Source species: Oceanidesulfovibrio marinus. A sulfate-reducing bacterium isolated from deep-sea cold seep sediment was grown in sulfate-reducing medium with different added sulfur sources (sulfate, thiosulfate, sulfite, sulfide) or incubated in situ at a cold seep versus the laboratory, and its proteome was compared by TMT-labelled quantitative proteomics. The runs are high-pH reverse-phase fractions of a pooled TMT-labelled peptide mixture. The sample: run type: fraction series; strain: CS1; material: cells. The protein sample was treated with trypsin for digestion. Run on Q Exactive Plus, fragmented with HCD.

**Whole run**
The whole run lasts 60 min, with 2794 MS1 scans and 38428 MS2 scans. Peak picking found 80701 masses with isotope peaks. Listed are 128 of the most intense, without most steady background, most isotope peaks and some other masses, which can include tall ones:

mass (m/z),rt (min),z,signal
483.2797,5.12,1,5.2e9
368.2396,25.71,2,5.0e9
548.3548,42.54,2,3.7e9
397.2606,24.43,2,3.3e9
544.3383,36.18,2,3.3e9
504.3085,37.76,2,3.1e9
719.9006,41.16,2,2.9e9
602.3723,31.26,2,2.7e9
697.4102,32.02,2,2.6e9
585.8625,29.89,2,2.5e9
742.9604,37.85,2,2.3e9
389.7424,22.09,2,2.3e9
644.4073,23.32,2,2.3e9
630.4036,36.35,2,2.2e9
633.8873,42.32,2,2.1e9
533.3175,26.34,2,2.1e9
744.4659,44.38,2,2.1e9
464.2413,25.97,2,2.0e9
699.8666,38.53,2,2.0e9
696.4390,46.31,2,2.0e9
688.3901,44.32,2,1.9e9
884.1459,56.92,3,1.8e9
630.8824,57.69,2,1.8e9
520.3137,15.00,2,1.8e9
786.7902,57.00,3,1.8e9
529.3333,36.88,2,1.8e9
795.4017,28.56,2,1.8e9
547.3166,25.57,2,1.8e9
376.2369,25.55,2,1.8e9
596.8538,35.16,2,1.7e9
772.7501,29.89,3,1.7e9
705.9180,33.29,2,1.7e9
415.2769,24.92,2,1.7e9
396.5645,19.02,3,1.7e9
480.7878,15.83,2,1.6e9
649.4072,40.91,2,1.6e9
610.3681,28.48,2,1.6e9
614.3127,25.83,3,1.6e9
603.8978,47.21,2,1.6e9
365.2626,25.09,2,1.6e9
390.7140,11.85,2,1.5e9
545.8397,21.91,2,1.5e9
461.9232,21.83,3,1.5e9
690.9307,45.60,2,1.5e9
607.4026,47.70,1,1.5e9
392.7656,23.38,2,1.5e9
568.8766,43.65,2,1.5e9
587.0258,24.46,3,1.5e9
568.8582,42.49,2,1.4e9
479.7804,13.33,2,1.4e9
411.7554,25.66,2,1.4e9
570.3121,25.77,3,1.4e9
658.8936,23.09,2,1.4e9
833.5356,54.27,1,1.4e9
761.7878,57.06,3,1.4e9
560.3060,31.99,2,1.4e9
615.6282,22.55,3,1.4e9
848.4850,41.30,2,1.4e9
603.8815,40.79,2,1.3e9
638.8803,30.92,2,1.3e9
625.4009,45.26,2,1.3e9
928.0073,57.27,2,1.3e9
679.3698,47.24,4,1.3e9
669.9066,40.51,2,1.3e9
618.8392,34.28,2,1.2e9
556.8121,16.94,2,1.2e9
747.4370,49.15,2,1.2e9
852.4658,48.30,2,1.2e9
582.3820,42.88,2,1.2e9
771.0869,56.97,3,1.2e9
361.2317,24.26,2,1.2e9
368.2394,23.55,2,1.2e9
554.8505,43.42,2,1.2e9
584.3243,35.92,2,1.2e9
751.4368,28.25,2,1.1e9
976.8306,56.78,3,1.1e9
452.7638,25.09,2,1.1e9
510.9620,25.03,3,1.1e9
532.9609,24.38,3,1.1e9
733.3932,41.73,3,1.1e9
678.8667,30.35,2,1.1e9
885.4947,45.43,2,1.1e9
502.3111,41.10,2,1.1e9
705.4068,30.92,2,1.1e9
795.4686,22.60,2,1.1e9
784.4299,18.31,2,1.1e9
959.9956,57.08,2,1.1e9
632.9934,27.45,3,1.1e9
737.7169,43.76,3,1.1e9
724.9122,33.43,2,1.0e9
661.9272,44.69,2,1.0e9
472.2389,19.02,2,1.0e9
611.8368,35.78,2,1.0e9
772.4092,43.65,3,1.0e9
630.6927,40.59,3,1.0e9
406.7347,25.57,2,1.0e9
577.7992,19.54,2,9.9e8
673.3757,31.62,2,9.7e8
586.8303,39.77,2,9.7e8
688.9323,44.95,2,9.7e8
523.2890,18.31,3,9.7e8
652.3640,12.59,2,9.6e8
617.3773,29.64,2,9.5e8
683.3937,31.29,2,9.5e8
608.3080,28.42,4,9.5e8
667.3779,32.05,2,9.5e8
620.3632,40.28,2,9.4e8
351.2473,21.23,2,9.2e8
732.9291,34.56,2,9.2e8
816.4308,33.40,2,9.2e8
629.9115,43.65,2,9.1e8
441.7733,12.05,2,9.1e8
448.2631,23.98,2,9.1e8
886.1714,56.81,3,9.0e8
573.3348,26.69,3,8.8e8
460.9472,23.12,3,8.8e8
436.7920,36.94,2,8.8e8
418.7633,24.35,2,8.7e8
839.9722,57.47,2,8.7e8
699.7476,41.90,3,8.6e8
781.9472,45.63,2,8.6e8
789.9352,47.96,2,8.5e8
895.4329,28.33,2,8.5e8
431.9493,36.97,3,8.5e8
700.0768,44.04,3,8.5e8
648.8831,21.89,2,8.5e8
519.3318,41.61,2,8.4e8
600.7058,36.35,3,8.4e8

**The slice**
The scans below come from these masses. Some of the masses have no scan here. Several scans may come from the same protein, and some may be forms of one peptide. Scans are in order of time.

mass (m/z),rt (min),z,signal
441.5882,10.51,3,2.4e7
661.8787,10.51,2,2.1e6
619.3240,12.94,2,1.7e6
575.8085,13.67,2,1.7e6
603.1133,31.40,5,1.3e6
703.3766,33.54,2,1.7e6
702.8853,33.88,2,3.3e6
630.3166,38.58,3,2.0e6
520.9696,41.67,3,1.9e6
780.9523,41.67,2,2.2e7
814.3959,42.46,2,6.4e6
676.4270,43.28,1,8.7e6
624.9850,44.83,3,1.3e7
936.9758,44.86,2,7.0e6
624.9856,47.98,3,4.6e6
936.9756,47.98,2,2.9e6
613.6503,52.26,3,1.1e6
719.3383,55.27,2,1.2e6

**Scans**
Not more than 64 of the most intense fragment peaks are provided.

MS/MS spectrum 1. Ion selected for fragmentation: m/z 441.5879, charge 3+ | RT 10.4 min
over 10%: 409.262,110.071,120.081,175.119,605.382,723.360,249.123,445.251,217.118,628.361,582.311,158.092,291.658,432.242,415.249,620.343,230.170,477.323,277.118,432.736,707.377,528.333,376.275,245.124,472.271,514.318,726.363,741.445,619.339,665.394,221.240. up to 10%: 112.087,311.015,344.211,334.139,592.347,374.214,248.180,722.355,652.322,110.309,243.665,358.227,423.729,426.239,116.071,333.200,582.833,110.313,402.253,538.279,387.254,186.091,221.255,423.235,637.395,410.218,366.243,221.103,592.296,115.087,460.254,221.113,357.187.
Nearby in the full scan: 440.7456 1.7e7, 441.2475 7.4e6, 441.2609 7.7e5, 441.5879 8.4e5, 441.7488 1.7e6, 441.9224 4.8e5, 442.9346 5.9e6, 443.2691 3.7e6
Best match: (tmt)-QGVNIHAQAR
Reliability: near certain
Protein: Serine/threonine protein phosphatase (E8L03_16395, A0ABX6NLB2)
Annotation:
mz,ion
175.119,y1
374.214,y3
445.251,y4
582.311,y5
291.658,y5++
358.227,b1
415.249,b2
514.318,b3
628.361,b4
741.445,b5
158.092,y1-NH3
357.187,y3-NH3
387.254,a2
110.071,H immonium
112.087,R-NH3 immonium
230.170,whole tag

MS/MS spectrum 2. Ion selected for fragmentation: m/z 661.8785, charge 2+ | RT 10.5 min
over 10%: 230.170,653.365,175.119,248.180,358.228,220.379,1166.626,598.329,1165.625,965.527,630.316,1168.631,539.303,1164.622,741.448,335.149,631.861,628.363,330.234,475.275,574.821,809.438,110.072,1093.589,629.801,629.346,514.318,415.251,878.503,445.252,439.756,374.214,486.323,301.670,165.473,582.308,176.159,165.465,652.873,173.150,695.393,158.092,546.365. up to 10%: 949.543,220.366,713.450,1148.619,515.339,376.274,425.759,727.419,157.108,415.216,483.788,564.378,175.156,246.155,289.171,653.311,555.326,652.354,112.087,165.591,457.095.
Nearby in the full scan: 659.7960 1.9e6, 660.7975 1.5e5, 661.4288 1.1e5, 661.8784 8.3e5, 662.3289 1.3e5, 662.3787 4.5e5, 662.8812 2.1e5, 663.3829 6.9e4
Same neutral mass as scan 1, in a different charge state and at about the same time. The peaks in common include that scan's b2, b3, b4, b5, y1, y3, y4 and y5.
Best match: (tmt)-QGVNIHAQAR
Reliability: near certain
Protein: Serine/threonine protein phosphatase (E8L03_16395, A0ABX6NLB2)
Annotation:
mz,ion
175.119,y1
246.155,y2
374.214,y3
445.252,y4
582.308,y5
695.393,y6
809.438,y7
965.527,y9
358.228,b1
415.251,b2
514.318,b3
628.363,b4
741.448,b5
878.503,b6
439.756,b6++
949.543,b7
475.275,b7++
539.303,b8++
574.821,b9++
157.108,y1-H2O
158.092,y1-NH3
330.234,a1
486.323,a3
713.450,a5
652.873,prec-H2O++
653.365,prec-NH3++
110.072,H immonium
112.087,R-NH3 immonium
230.170,whole tag

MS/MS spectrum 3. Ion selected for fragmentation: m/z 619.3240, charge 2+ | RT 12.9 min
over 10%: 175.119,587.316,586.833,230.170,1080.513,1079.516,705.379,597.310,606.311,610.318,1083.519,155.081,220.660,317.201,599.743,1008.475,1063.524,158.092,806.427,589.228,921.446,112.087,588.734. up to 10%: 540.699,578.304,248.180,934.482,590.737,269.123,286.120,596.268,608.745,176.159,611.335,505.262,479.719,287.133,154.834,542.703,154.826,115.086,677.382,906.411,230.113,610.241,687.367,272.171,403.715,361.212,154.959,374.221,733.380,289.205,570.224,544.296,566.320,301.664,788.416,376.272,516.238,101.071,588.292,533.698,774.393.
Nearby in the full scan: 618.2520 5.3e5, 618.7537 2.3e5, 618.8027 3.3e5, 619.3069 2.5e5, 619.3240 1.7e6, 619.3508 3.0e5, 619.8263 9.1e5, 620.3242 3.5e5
Best match: (tmt)-SGMTVTQER
Reliability: near certain
Protein: Amino acid ABC transporter substrate-binding protein (DQK91_19230, A0A6P1ZBH2)
Annotation:
mz,ion
175.119,y1
733.380,y6
921.446,y8
317.201,b1
374.221,b2
505.262,b3
606.311,b4
705.379,b5
806.427,b6
934.482,b7
1063.524,b8
158.092,y1-NH3
287.133,y2-NH3
516.238,y4-NH3
588.292,b4-H2O
687.367,b5-H2O
788.416,b6-H2O
289.205,a1
677.382,a5
610.318,prec-H2O++
101.071,Q immonium
112.087,R-NH3 immonium
230.170,whole tag

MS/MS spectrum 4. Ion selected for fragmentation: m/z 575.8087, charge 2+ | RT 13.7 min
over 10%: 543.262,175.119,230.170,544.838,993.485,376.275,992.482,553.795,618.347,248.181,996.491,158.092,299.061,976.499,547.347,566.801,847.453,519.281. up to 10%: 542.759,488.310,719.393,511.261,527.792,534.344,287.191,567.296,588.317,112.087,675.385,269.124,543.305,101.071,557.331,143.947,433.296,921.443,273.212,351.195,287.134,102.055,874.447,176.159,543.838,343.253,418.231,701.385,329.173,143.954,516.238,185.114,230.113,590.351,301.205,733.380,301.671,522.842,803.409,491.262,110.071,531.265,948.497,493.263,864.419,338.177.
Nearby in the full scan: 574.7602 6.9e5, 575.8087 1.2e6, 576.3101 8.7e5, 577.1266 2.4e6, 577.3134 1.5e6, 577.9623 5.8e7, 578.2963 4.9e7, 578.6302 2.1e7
Relative to scan 3, the neutral mass is about 87.03 Da lighter. The peaks in common include scan 3's y1 and y6. Moved by the same mass: scan 3's b2 to 287.191 (b1 here), b3 to 418.231 (b2 here), b4 to 519.281 (b3 here), b5 to 618.347 (b4 here), b6 to 719.393 (b5 here).
Best match: (tmt)-GMTVTQER
Reliability: near certain
Protein: Amino acid ABC transporter substrate-binding protein (DQK91_19230, A0A6P1ZBH2)
Annotation:
mz,ion
175.119,y1
733.380,y6
864.419,y7
287.191,b1
418.231,b2
519.281,b3
618.347,b4
719.393,b5
847.453,b6
976.499,b7
158.092,y1-NH3
287.134,y2-NH3
516.238,y4-NH3
701.385,b5-H2O
590.351,a4
948.497,a7
566.801,prec-H2O++
567.296,prec-NH3++
101.071,Q immonium
102.055,E immonium
112.087,R-NH3 immonium
230.170,whole tag

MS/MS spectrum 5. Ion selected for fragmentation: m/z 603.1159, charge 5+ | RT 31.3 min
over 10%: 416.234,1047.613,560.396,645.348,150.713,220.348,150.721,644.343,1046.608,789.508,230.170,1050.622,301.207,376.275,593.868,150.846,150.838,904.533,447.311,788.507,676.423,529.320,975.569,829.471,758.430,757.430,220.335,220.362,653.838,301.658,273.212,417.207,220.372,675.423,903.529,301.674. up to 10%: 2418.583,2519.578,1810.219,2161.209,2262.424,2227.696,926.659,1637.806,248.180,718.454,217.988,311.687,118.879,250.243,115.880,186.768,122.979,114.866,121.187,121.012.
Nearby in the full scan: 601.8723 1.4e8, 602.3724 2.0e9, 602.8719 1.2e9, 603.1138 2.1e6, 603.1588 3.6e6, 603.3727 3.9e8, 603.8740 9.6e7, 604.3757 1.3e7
Best match: unknown

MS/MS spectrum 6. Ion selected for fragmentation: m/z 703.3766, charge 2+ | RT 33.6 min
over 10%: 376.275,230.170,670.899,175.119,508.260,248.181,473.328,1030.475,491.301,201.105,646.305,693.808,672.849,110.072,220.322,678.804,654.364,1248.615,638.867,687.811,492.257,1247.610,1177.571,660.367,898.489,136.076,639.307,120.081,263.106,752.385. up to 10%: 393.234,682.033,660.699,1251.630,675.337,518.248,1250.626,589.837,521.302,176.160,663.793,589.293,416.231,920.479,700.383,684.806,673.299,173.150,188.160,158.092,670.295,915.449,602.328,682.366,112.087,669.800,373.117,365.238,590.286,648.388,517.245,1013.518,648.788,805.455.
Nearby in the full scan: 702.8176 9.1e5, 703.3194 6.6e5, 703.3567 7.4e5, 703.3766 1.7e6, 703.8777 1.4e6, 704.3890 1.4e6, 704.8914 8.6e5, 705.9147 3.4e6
Best match: (tmt)-YDMIYN(deam)K(tmt)
Reliability: near certain
Protein: Amino acid ABC transporter substrate-binding protein (DQK91_19230, A0A6P1ZBH2)
Annotation:
mz,ion
376.275,y1
491.301,y2
654.364,y3
898.489,y5
1013.518,y6
393.234,b1
508.260,b2
639.307,b3
752.385,b4
915.449,b5
1030.475,b6
365.238,a1
136.076,Y immonium
230.170,whole tag

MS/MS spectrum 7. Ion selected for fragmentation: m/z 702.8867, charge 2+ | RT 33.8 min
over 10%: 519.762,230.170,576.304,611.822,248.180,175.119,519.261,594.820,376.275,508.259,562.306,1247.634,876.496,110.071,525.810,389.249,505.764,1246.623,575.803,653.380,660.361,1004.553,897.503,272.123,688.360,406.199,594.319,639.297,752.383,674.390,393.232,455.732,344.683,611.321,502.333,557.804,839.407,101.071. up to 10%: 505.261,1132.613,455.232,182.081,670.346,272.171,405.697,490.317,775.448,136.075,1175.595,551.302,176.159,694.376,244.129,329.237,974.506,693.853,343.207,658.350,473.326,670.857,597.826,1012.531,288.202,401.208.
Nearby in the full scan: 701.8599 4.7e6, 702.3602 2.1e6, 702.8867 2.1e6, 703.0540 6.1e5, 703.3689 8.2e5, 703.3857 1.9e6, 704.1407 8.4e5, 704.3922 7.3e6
Relative to scan 6, the neutral mass is about 0.98 Da lighter. Recurring here: scan 6's b1, b2, b3, b4 and y1. Moved by the same mass: scan 6's y2 to 490.317, y3 to 653.380, y5 to 897.503, y6 to 1012.531.
Best match: (tmt)-YDMIYNK(tmt)
Reliability: very likely
Protein: Amino acid ABC transporter substrate-binding protein (DQK91_19230, A0A6P1ZBH2)
Annotation:
mz,ion
376.275,y1
490.317,y2
653.380,y3
897.503,y5
1012.531,y6
393.232,b1
508.259,b2
639.297,b3
752.383,b4
136.075,Y immonium
230.170,whole tag

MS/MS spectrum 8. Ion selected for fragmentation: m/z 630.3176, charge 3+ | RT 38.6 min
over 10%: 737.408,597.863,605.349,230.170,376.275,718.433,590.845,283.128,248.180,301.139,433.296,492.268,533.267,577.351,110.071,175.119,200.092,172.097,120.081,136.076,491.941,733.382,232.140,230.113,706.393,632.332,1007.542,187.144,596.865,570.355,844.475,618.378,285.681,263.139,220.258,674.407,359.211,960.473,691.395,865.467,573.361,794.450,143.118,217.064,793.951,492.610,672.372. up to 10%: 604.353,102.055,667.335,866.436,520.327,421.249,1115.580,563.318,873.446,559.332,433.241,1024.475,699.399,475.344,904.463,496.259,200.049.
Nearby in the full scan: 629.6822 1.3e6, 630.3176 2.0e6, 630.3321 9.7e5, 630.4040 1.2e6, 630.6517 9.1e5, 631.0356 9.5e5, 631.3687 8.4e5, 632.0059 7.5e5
Best match: (tmt)-FDIIM(ox)SGM(ox)TVTQER
Reliability: near certain
Protein: Amino acid ABC transporter substrate-binding protein (DQK91_19230, A0A6P1ZBH2)
Annotation:
mz,ion
175.119,y1
533.267,y4
632.332,y5
733.382,y6
1024.475,y9
492.268,b2
605.349,b3
718.433,b4
865.467,b5
873.446,y8-CH4SO
960.473,y9-CH4SO
577.351,a3
102.055,E immonium
120.081,F immonium
230.170,whole tag

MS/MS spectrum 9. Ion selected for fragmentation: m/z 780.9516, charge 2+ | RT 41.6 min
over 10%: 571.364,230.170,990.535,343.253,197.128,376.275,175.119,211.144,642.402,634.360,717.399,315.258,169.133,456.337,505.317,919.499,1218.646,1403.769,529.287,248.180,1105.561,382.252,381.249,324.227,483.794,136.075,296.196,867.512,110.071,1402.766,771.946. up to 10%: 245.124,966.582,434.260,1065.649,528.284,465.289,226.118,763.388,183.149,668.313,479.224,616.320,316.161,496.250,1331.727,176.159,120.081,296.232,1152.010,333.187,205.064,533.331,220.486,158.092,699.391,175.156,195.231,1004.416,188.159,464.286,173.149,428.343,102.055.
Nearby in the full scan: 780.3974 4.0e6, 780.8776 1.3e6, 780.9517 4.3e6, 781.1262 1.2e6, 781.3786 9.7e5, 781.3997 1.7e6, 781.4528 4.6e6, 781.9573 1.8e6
Best match: (tmt)-LLDAPQVVYASR
Reliability: near certain
Protein: precorrin-2 dehydrogenase (E8L03_04210, A0ABX6NC53)
Annotation:
mz,ion
175.119,y1
333.187,y3
496.250,y4
919.499,y8
990.535,y9
1105.561,y10
1218.646,y11
343.253,b1
456.337,b2
571.364,b3
642.402,b4
867.512,b6
966.582,b7
1065.649,b8
158.092,y1-NH3
245.124,y2-NH3
316.161,y3-NH3
479.224,y4-NH3
315.258,a1
428.343,a2
771.946,prec-H2O++
226.118,internal PQ
136.075,Y immonium
230.170,whole tag

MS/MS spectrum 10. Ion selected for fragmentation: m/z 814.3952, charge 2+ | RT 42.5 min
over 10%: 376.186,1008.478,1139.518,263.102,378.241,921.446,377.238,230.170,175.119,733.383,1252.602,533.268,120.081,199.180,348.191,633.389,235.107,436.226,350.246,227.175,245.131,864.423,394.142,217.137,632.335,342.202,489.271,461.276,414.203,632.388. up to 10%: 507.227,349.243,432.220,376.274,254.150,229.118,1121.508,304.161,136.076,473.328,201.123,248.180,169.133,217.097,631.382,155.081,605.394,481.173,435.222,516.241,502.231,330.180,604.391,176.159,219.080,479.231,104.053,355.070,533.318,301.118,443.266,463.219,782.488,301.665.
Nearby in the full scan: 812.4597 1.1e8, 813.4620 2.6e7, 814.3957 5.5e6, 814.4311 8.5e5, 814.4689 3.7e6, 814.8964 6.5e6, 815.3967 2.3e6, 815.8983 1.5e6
Compared with scan 8, the neutral mass is about 261.16 Da lighter. Recurring here: scan 8's y1, y4, y5 and y6.
Best match: FDIIMSGMTVTQER
Reliability: near certain
Protein: Amino acid ABC transporter substrate-binding protein (DQK91_19230, A0A6P1ZBH2)
Annotation:
mz,ion
175.119,y1
304.161,y2
432.220,y3
533.268,y4
632.335,y5
733.383,y6
864.423,y7
921.446,y8
1008.478,y9
1139.518,y10
1252.602,y11
263.102,b2
376.186,b3
489.271,b4
516.241,y4-NH3
1121.508,y10-H2O
235.107,a2
348.191,a3
461.276,a4
199.180,internal II-CO
201.123,internal TV
217.137,internal IM-CO
219.080,internal MS
227.175,internal II
229.118,internal DI
245.131,internal IM
342.202,internal DII
104.053,M immonium
120.081,F immonium

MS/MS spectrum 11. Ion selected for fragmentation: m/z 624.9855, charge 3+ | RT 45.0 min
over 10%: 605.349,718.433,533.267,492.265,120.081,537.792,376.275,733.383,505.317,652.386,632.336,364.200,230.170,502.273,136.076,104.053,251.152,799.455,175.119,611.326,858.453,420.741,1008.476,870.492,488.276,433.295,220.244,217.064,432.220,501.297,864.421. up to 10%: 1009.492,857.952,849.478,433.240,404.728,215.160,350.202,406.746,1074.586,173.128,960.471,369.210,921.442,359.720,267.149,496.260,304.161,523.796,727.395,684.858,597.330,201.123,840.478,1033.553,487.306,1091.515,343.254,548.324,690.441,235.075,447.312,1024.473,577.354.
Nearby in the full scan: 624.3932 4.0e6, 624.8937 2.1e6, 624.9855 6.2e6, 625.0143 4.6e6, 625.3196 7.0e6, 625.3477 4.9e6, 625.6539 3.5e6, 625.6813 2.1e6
Against scan 8, this peptide measures about 16.00 Da lighter. Shared peaks include scan 8's b2, b3, b4, y1, y4, y5 and y6. Moved by the same mass: scan 8's y9 to 1008.476.
Best match: (tmt)-FDIIM(ox)SGMTVTQER
Reliability: near certain
Protein: Amino acid ABC transporter substrate-binding protein (DQK91_19230, A0A6P1ZBH2)
Annotation:
mz,ion
175.119,y1
304.161,y2
432.220,y3
533.267,y4
632.336,y5
733.383,y6
864.421,y7
921.442,y8
1008.476,y9
492.265,b2
605.349,b3
718.433,b4
1091.515,y10-CH4SO
577.354,a3
690.441,a4
173.128,internal TV-CO
201.123,internal TV
217.064,internal M(ox)S-H2O
235.075,internal M(ox)S
104.053,M immonium
120.081,F immonium
230.170,whole tag
Apparently also in the isolation window: (tmt)-RDPEIYAFFEK(tmt) [z=3] - y1 376.275, b2 501.297, y2 505.317, y3 652.386, b4 727.395, y4 799.455, b5 840.478, y5 870.492, y6 1033.553

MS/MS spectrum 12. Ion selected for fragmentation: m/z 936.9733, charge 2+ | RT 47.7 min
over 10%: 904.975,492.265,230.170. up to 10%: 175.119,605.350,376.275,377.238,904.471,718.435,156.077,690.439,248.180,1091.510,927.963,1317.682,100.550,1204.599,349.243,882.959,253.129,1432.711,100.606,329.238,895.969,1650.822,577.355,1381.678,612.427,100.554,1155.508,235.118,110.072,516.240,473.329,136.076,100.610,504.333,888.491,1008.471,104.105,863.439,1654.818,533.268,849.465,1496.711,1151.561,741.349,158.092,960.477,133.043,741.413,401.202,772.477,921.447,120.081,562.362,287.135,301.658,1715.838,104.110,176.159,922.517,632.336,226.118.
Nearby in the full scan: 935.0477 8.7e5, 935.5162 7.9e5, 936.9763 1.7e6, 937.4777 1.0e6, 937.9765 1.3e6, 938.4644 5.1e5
Same neutral mass as scan 11, in a different charge state, but 3 min later. The peaks in common include that scan's b2, b3, b4, y1, y4, y5, y8 and y9.
Best match: (tmt)-FDIIM(ox)SGMTVTQER
Reliability: very likely
Protein: Amino acid ABC transporter substrate-binding protein (DQK91_19230, A0A6P1ZBH2)
Annotation:
mz,ion
175.119,y1
533.268,y4
632.336,y5
921.447,y8
1008.471,y9
1155.508,y10
1381.678,y12
1496.711,y13
377.238,b1
492.265,b2
605.350,b3
718.435,b4
158.092,y1-NH3
287.135,y2-NH3
516.240,y4-NH3
1091.510,y10-CH4SO
1204.599,y11-CH4SO
1317.682,y12-CH4SO
1432.711,y13-CH4SO
349.243,a1
577.355,a3
690.439,a4
904.975,prec-CH4SO++
927.963,prec-H2O++
120.081,F immonium
230.170,whole tag

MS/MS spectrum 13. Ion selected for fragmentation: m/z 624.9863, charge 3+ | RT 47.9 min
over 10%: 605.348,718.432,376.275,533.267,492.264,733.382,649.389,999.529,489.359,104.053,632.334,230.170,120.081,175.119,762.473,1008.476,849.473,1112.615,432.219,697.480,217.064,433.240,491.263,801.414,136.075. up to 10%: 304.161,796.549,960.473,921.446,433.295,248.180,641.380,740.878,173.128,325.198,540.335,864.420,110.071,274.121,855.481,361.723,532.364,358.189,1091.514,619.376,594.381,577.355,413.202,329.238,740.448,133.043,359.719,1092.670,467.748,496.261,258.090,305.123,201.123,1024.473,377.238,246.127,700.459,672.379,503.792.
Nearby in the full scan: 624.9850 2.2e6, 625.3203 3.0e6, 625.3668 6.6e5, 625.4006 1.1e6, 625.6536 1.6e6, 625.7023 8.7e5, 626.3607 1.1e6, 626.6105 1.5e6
Same precursor as scan 11, but 3 min later. Shared peaks include that scan's y2, y3, y4, y5, y6, y7, y8 and y9.
Best match: (tmt)-FDIIM(ox)SGMTVTQER
Reliability: very likely
Protein: Amino acid ABC transporter substrate-binding protein (DQK91_19230, A0A6P1ZBH2)
Annotation:
mz,ion
175.119,y1
304.161,y2
432.219,y3
533.267,y4
632.334,y5
733.382,y6
864.420,y7
921.446,y8
1008.476,y9
377.238,b1
492.264,b2
605.348,b3
718.432,b4
358.189,y6-H2O++
1091.514,y10-CH4SO
577.355,a3
173.128,internal TV-CO
201.123,internal TV
104.053,M immonium
120.081,F immonium
230.170,whole tag

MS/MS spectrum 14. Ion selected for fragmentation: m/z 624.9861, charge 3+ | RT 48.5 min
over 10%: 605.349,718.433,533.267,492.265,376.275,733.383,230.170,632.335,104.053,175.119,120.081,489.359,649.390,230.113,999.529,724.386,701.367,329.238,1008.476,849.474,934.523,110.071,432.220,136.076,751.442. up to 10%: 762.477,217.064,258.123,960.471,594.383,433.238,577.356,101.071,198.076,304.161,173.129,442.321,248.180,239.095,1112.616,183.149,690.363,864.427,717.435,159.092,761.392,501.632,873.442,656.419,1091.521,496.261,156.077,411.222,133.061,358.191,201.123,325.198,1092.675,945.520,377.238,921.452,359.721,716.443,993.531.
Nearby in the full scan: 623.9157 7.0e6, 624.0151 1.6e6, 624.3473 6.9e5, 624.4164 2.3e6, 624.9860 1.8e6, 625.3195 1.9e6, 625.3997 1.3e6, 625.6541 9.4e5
Same precursor as scan 13. The peaks in common include scan 13's y2, y3, y4, y5, y6, y7, y8 and y9.
Best match: (tmt)-FDIIM(ox)SGMTVTQER
Reliability: near certain
Protein: Amino acid ABC transporter substrate-binding protein (DQK91_19230, A0A6P1ZBH2)
Annotation:
mz,ion
175.119,y1
304.161,y2
432.220,y3
533.267,y4
632.335,y5
733.383,y6
864.427,y7
921.452,y8
1008.476,y9
377.238,b1
492.265,b2
605.349,b3
718.433,b4
358.191,y6-H2O++
1091.521,y10-CH4SO
945.520,b7-CH4SO
577.356,a3
173.129,internal TV-CO
201.123,internal TV
230.113,internal TQ
101.071,Q immonium
104.053,M immonium
120.081,F immonium
230.170,whole tag

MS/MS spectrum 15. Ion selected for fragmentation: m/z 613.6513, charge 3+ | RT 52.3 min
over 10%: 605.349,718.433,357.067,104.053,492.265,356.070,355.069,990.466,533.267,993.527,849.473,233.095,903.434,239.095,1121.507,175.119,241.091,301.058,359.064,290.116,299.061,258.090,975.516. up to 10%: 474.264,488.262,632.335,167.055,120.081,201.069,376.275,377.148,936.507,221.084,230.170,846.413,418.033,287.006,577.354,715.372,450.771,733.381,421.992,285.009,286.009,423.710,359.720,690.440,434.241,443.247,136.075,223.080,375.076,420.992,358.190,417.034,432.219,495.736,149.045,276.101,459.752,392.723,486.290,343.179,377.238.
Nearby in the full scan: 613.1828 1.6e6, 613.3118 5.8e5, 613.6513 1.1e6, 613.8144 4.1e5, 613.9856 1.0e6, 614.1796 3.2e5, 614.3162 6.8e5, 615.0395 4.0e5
Relative to scan 10, the neutral mass is about 211.16 Da heavier. Recurring here: scan 10's y1, y3, y4 and y5.
Best match: (tmt)-FDIIMSGMT(-h2o)VTQER
Reliability: very likely
Protein: Amino acid ABC transporter substrate-binding protein (DQK91_19230, A0A6P1ZBH2)
Annotation:
mz,ion
175.119,y1
432.219,y3
533.267,y4
632.335,y5
715.372,y6
358.190,y6++
846.413,y7
423.710,y7++
903.434,y8
990.466,y9
495.736,y9++
1121.507,y10
377.238,b1
492.265,b2
605.349,b3
718.433,b4
849.473,b5
936.507,b6
993.527,b7
975.516,b7-H2O
577.354,a3
690.440,a4
258.090,internal MSG-H2O
276.101,internal MSG
104.053,M immonium
120.081,F immonium
230.170,whole tag

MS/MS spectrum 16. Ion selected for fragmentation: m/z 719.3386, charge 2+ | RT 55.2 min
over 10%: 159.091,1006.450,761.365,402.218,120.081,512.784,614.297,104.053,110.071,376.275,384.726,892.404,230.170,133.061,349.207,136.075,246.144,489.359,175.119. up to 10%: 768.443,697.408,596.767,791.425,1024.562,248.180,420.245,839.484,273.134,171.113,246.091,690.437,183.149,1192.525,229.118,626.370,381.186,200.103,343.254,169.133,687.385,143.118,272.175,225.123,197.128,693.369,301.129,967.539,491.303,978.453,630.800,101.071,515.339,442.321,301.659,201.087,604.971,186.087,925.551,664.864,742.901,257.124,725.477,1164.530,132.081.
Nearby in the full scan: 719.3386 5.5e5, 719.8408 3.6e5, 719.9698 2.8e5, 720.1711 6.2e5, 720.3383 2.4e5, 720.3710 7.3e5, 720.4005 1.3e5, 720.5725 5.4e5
Best match: (tmt)-GDPDFMNWLN
Reliability: near certain
Protein: Amino acid ABC transporter substrate-binding protein (DQK91_19230, A0A6P1ZBH2)
Annotation:
mz,ion
133.061,y1
246.144,y2
402.218,b2
614.297,b4
761.365,b5
892.404,b6
1006.450,b7
1192.525,b8
229.118,y2-NH3
978.453,a7
1164.530,a8
246.091,internal MN
273.134,internal NW-CO
301.129,internal NW
104.053,M immonium
120.081,F immonium
159.091,W immonium
230.170,whole tag

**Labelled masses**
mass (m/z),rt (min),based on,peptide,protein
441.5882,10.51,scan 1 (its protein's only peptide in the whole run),(tmt)-QGVNIHAQAR,Serine/threonine protein phosphatase (A0ABX6NLB2) (rests on one peptide)
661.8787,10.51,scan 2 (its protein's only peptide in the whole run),(tmt)-QGVNIHAQAR,Serine/threonine protein phosphatase (A0ABX6NLB2) (rests on one peptide)
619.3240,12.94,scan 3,(tmt)-SGMTVTQER,Amino acid ABC transporter substrate-binding protein (A0A6P1ZBH2)
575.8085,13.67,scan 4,(tmt)-GMTVTQER,Amino acid ABC transporter substrate-binding protein (A0A6P1ZBH2)
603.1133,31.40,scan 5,not assigned,-
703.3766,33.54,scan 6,(tmt)-YDMIYN(deam)K(tmt),Amino acid ABC transporter substrate-binding protein (A0A6P1ZBH2)
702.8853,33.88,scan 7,(tmt)-YDMIYNK(tmt),Amino acid ABC transporter substrate-binding protein (A0A6P1ZBH2)
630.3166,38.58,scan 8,(tmt)-FDIIM(ox)SGM(ox)TVTQER,Amino acid ABC transporter substrate-binding protein (A0A6P1ZBH2)
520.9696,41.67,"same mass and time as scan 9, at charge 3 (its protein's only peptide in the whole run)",(tmt)-LLDAPQVVYASR,precorrin-2 dehydrogenase (A0ABX6NC53) (rests on one peptide)
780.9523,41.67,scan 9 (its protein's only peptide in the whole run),(tmt)-LLDAPQVVYASR,precorrin-2 dehydrogenase (A0ABX6NC53) (rests on one peptide)
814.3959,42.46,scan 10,FDIIMSGMTVTQER,Amino acid ABC transporter substrate-binding protein (A0A6P1ZBH2)
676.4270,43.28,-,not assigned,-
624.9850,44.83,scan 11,(tmt)-FDIIM(ox)SGMTVTQER,Amino acid ABC transporter substrate-binding protein (A0A6P1ZBH2)
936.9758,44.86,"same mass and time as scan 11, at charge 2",(tmt)-FDIIM(ox)SGMTVTQER,Amino acid ABC transporter substrate-binding protein (A0A6P1ZBH2)
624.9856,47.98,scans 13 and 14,(tmt)-FDIIM(ox)SGMTVTQER,Amino acid ABC transporter substrate-binding protein (A0A6P1ZBH2)
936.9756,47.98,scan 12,(tmt)-FDIIM(ox)SGMTVTQER,Amino acid ABC transporter substrate-binding protein (A0A6P1ZBH2)
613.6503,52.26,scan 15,(tmt)-FDIIMSGMT(-h2o)VTQER,Amino acid ABC transporter substrate-binding protein (A0A6P1ZBH2)
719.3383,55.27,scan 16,(tmt)-GDPDFMNWLN,Amino acid ABC transporter substrate-binding protein (A0A6P1ZBH2)

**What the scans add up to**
- Scans 3, 4, 6, 7, 8, 10, 11, 12, 13, 14, 15 and 16: 5 peptides of Amino acid ABC transporter substrate-binding protein (DQK91_19230, A0A6P1ZBH2). These scans cover residues 98-111, 232-241 and 253-259 of its 272 residues.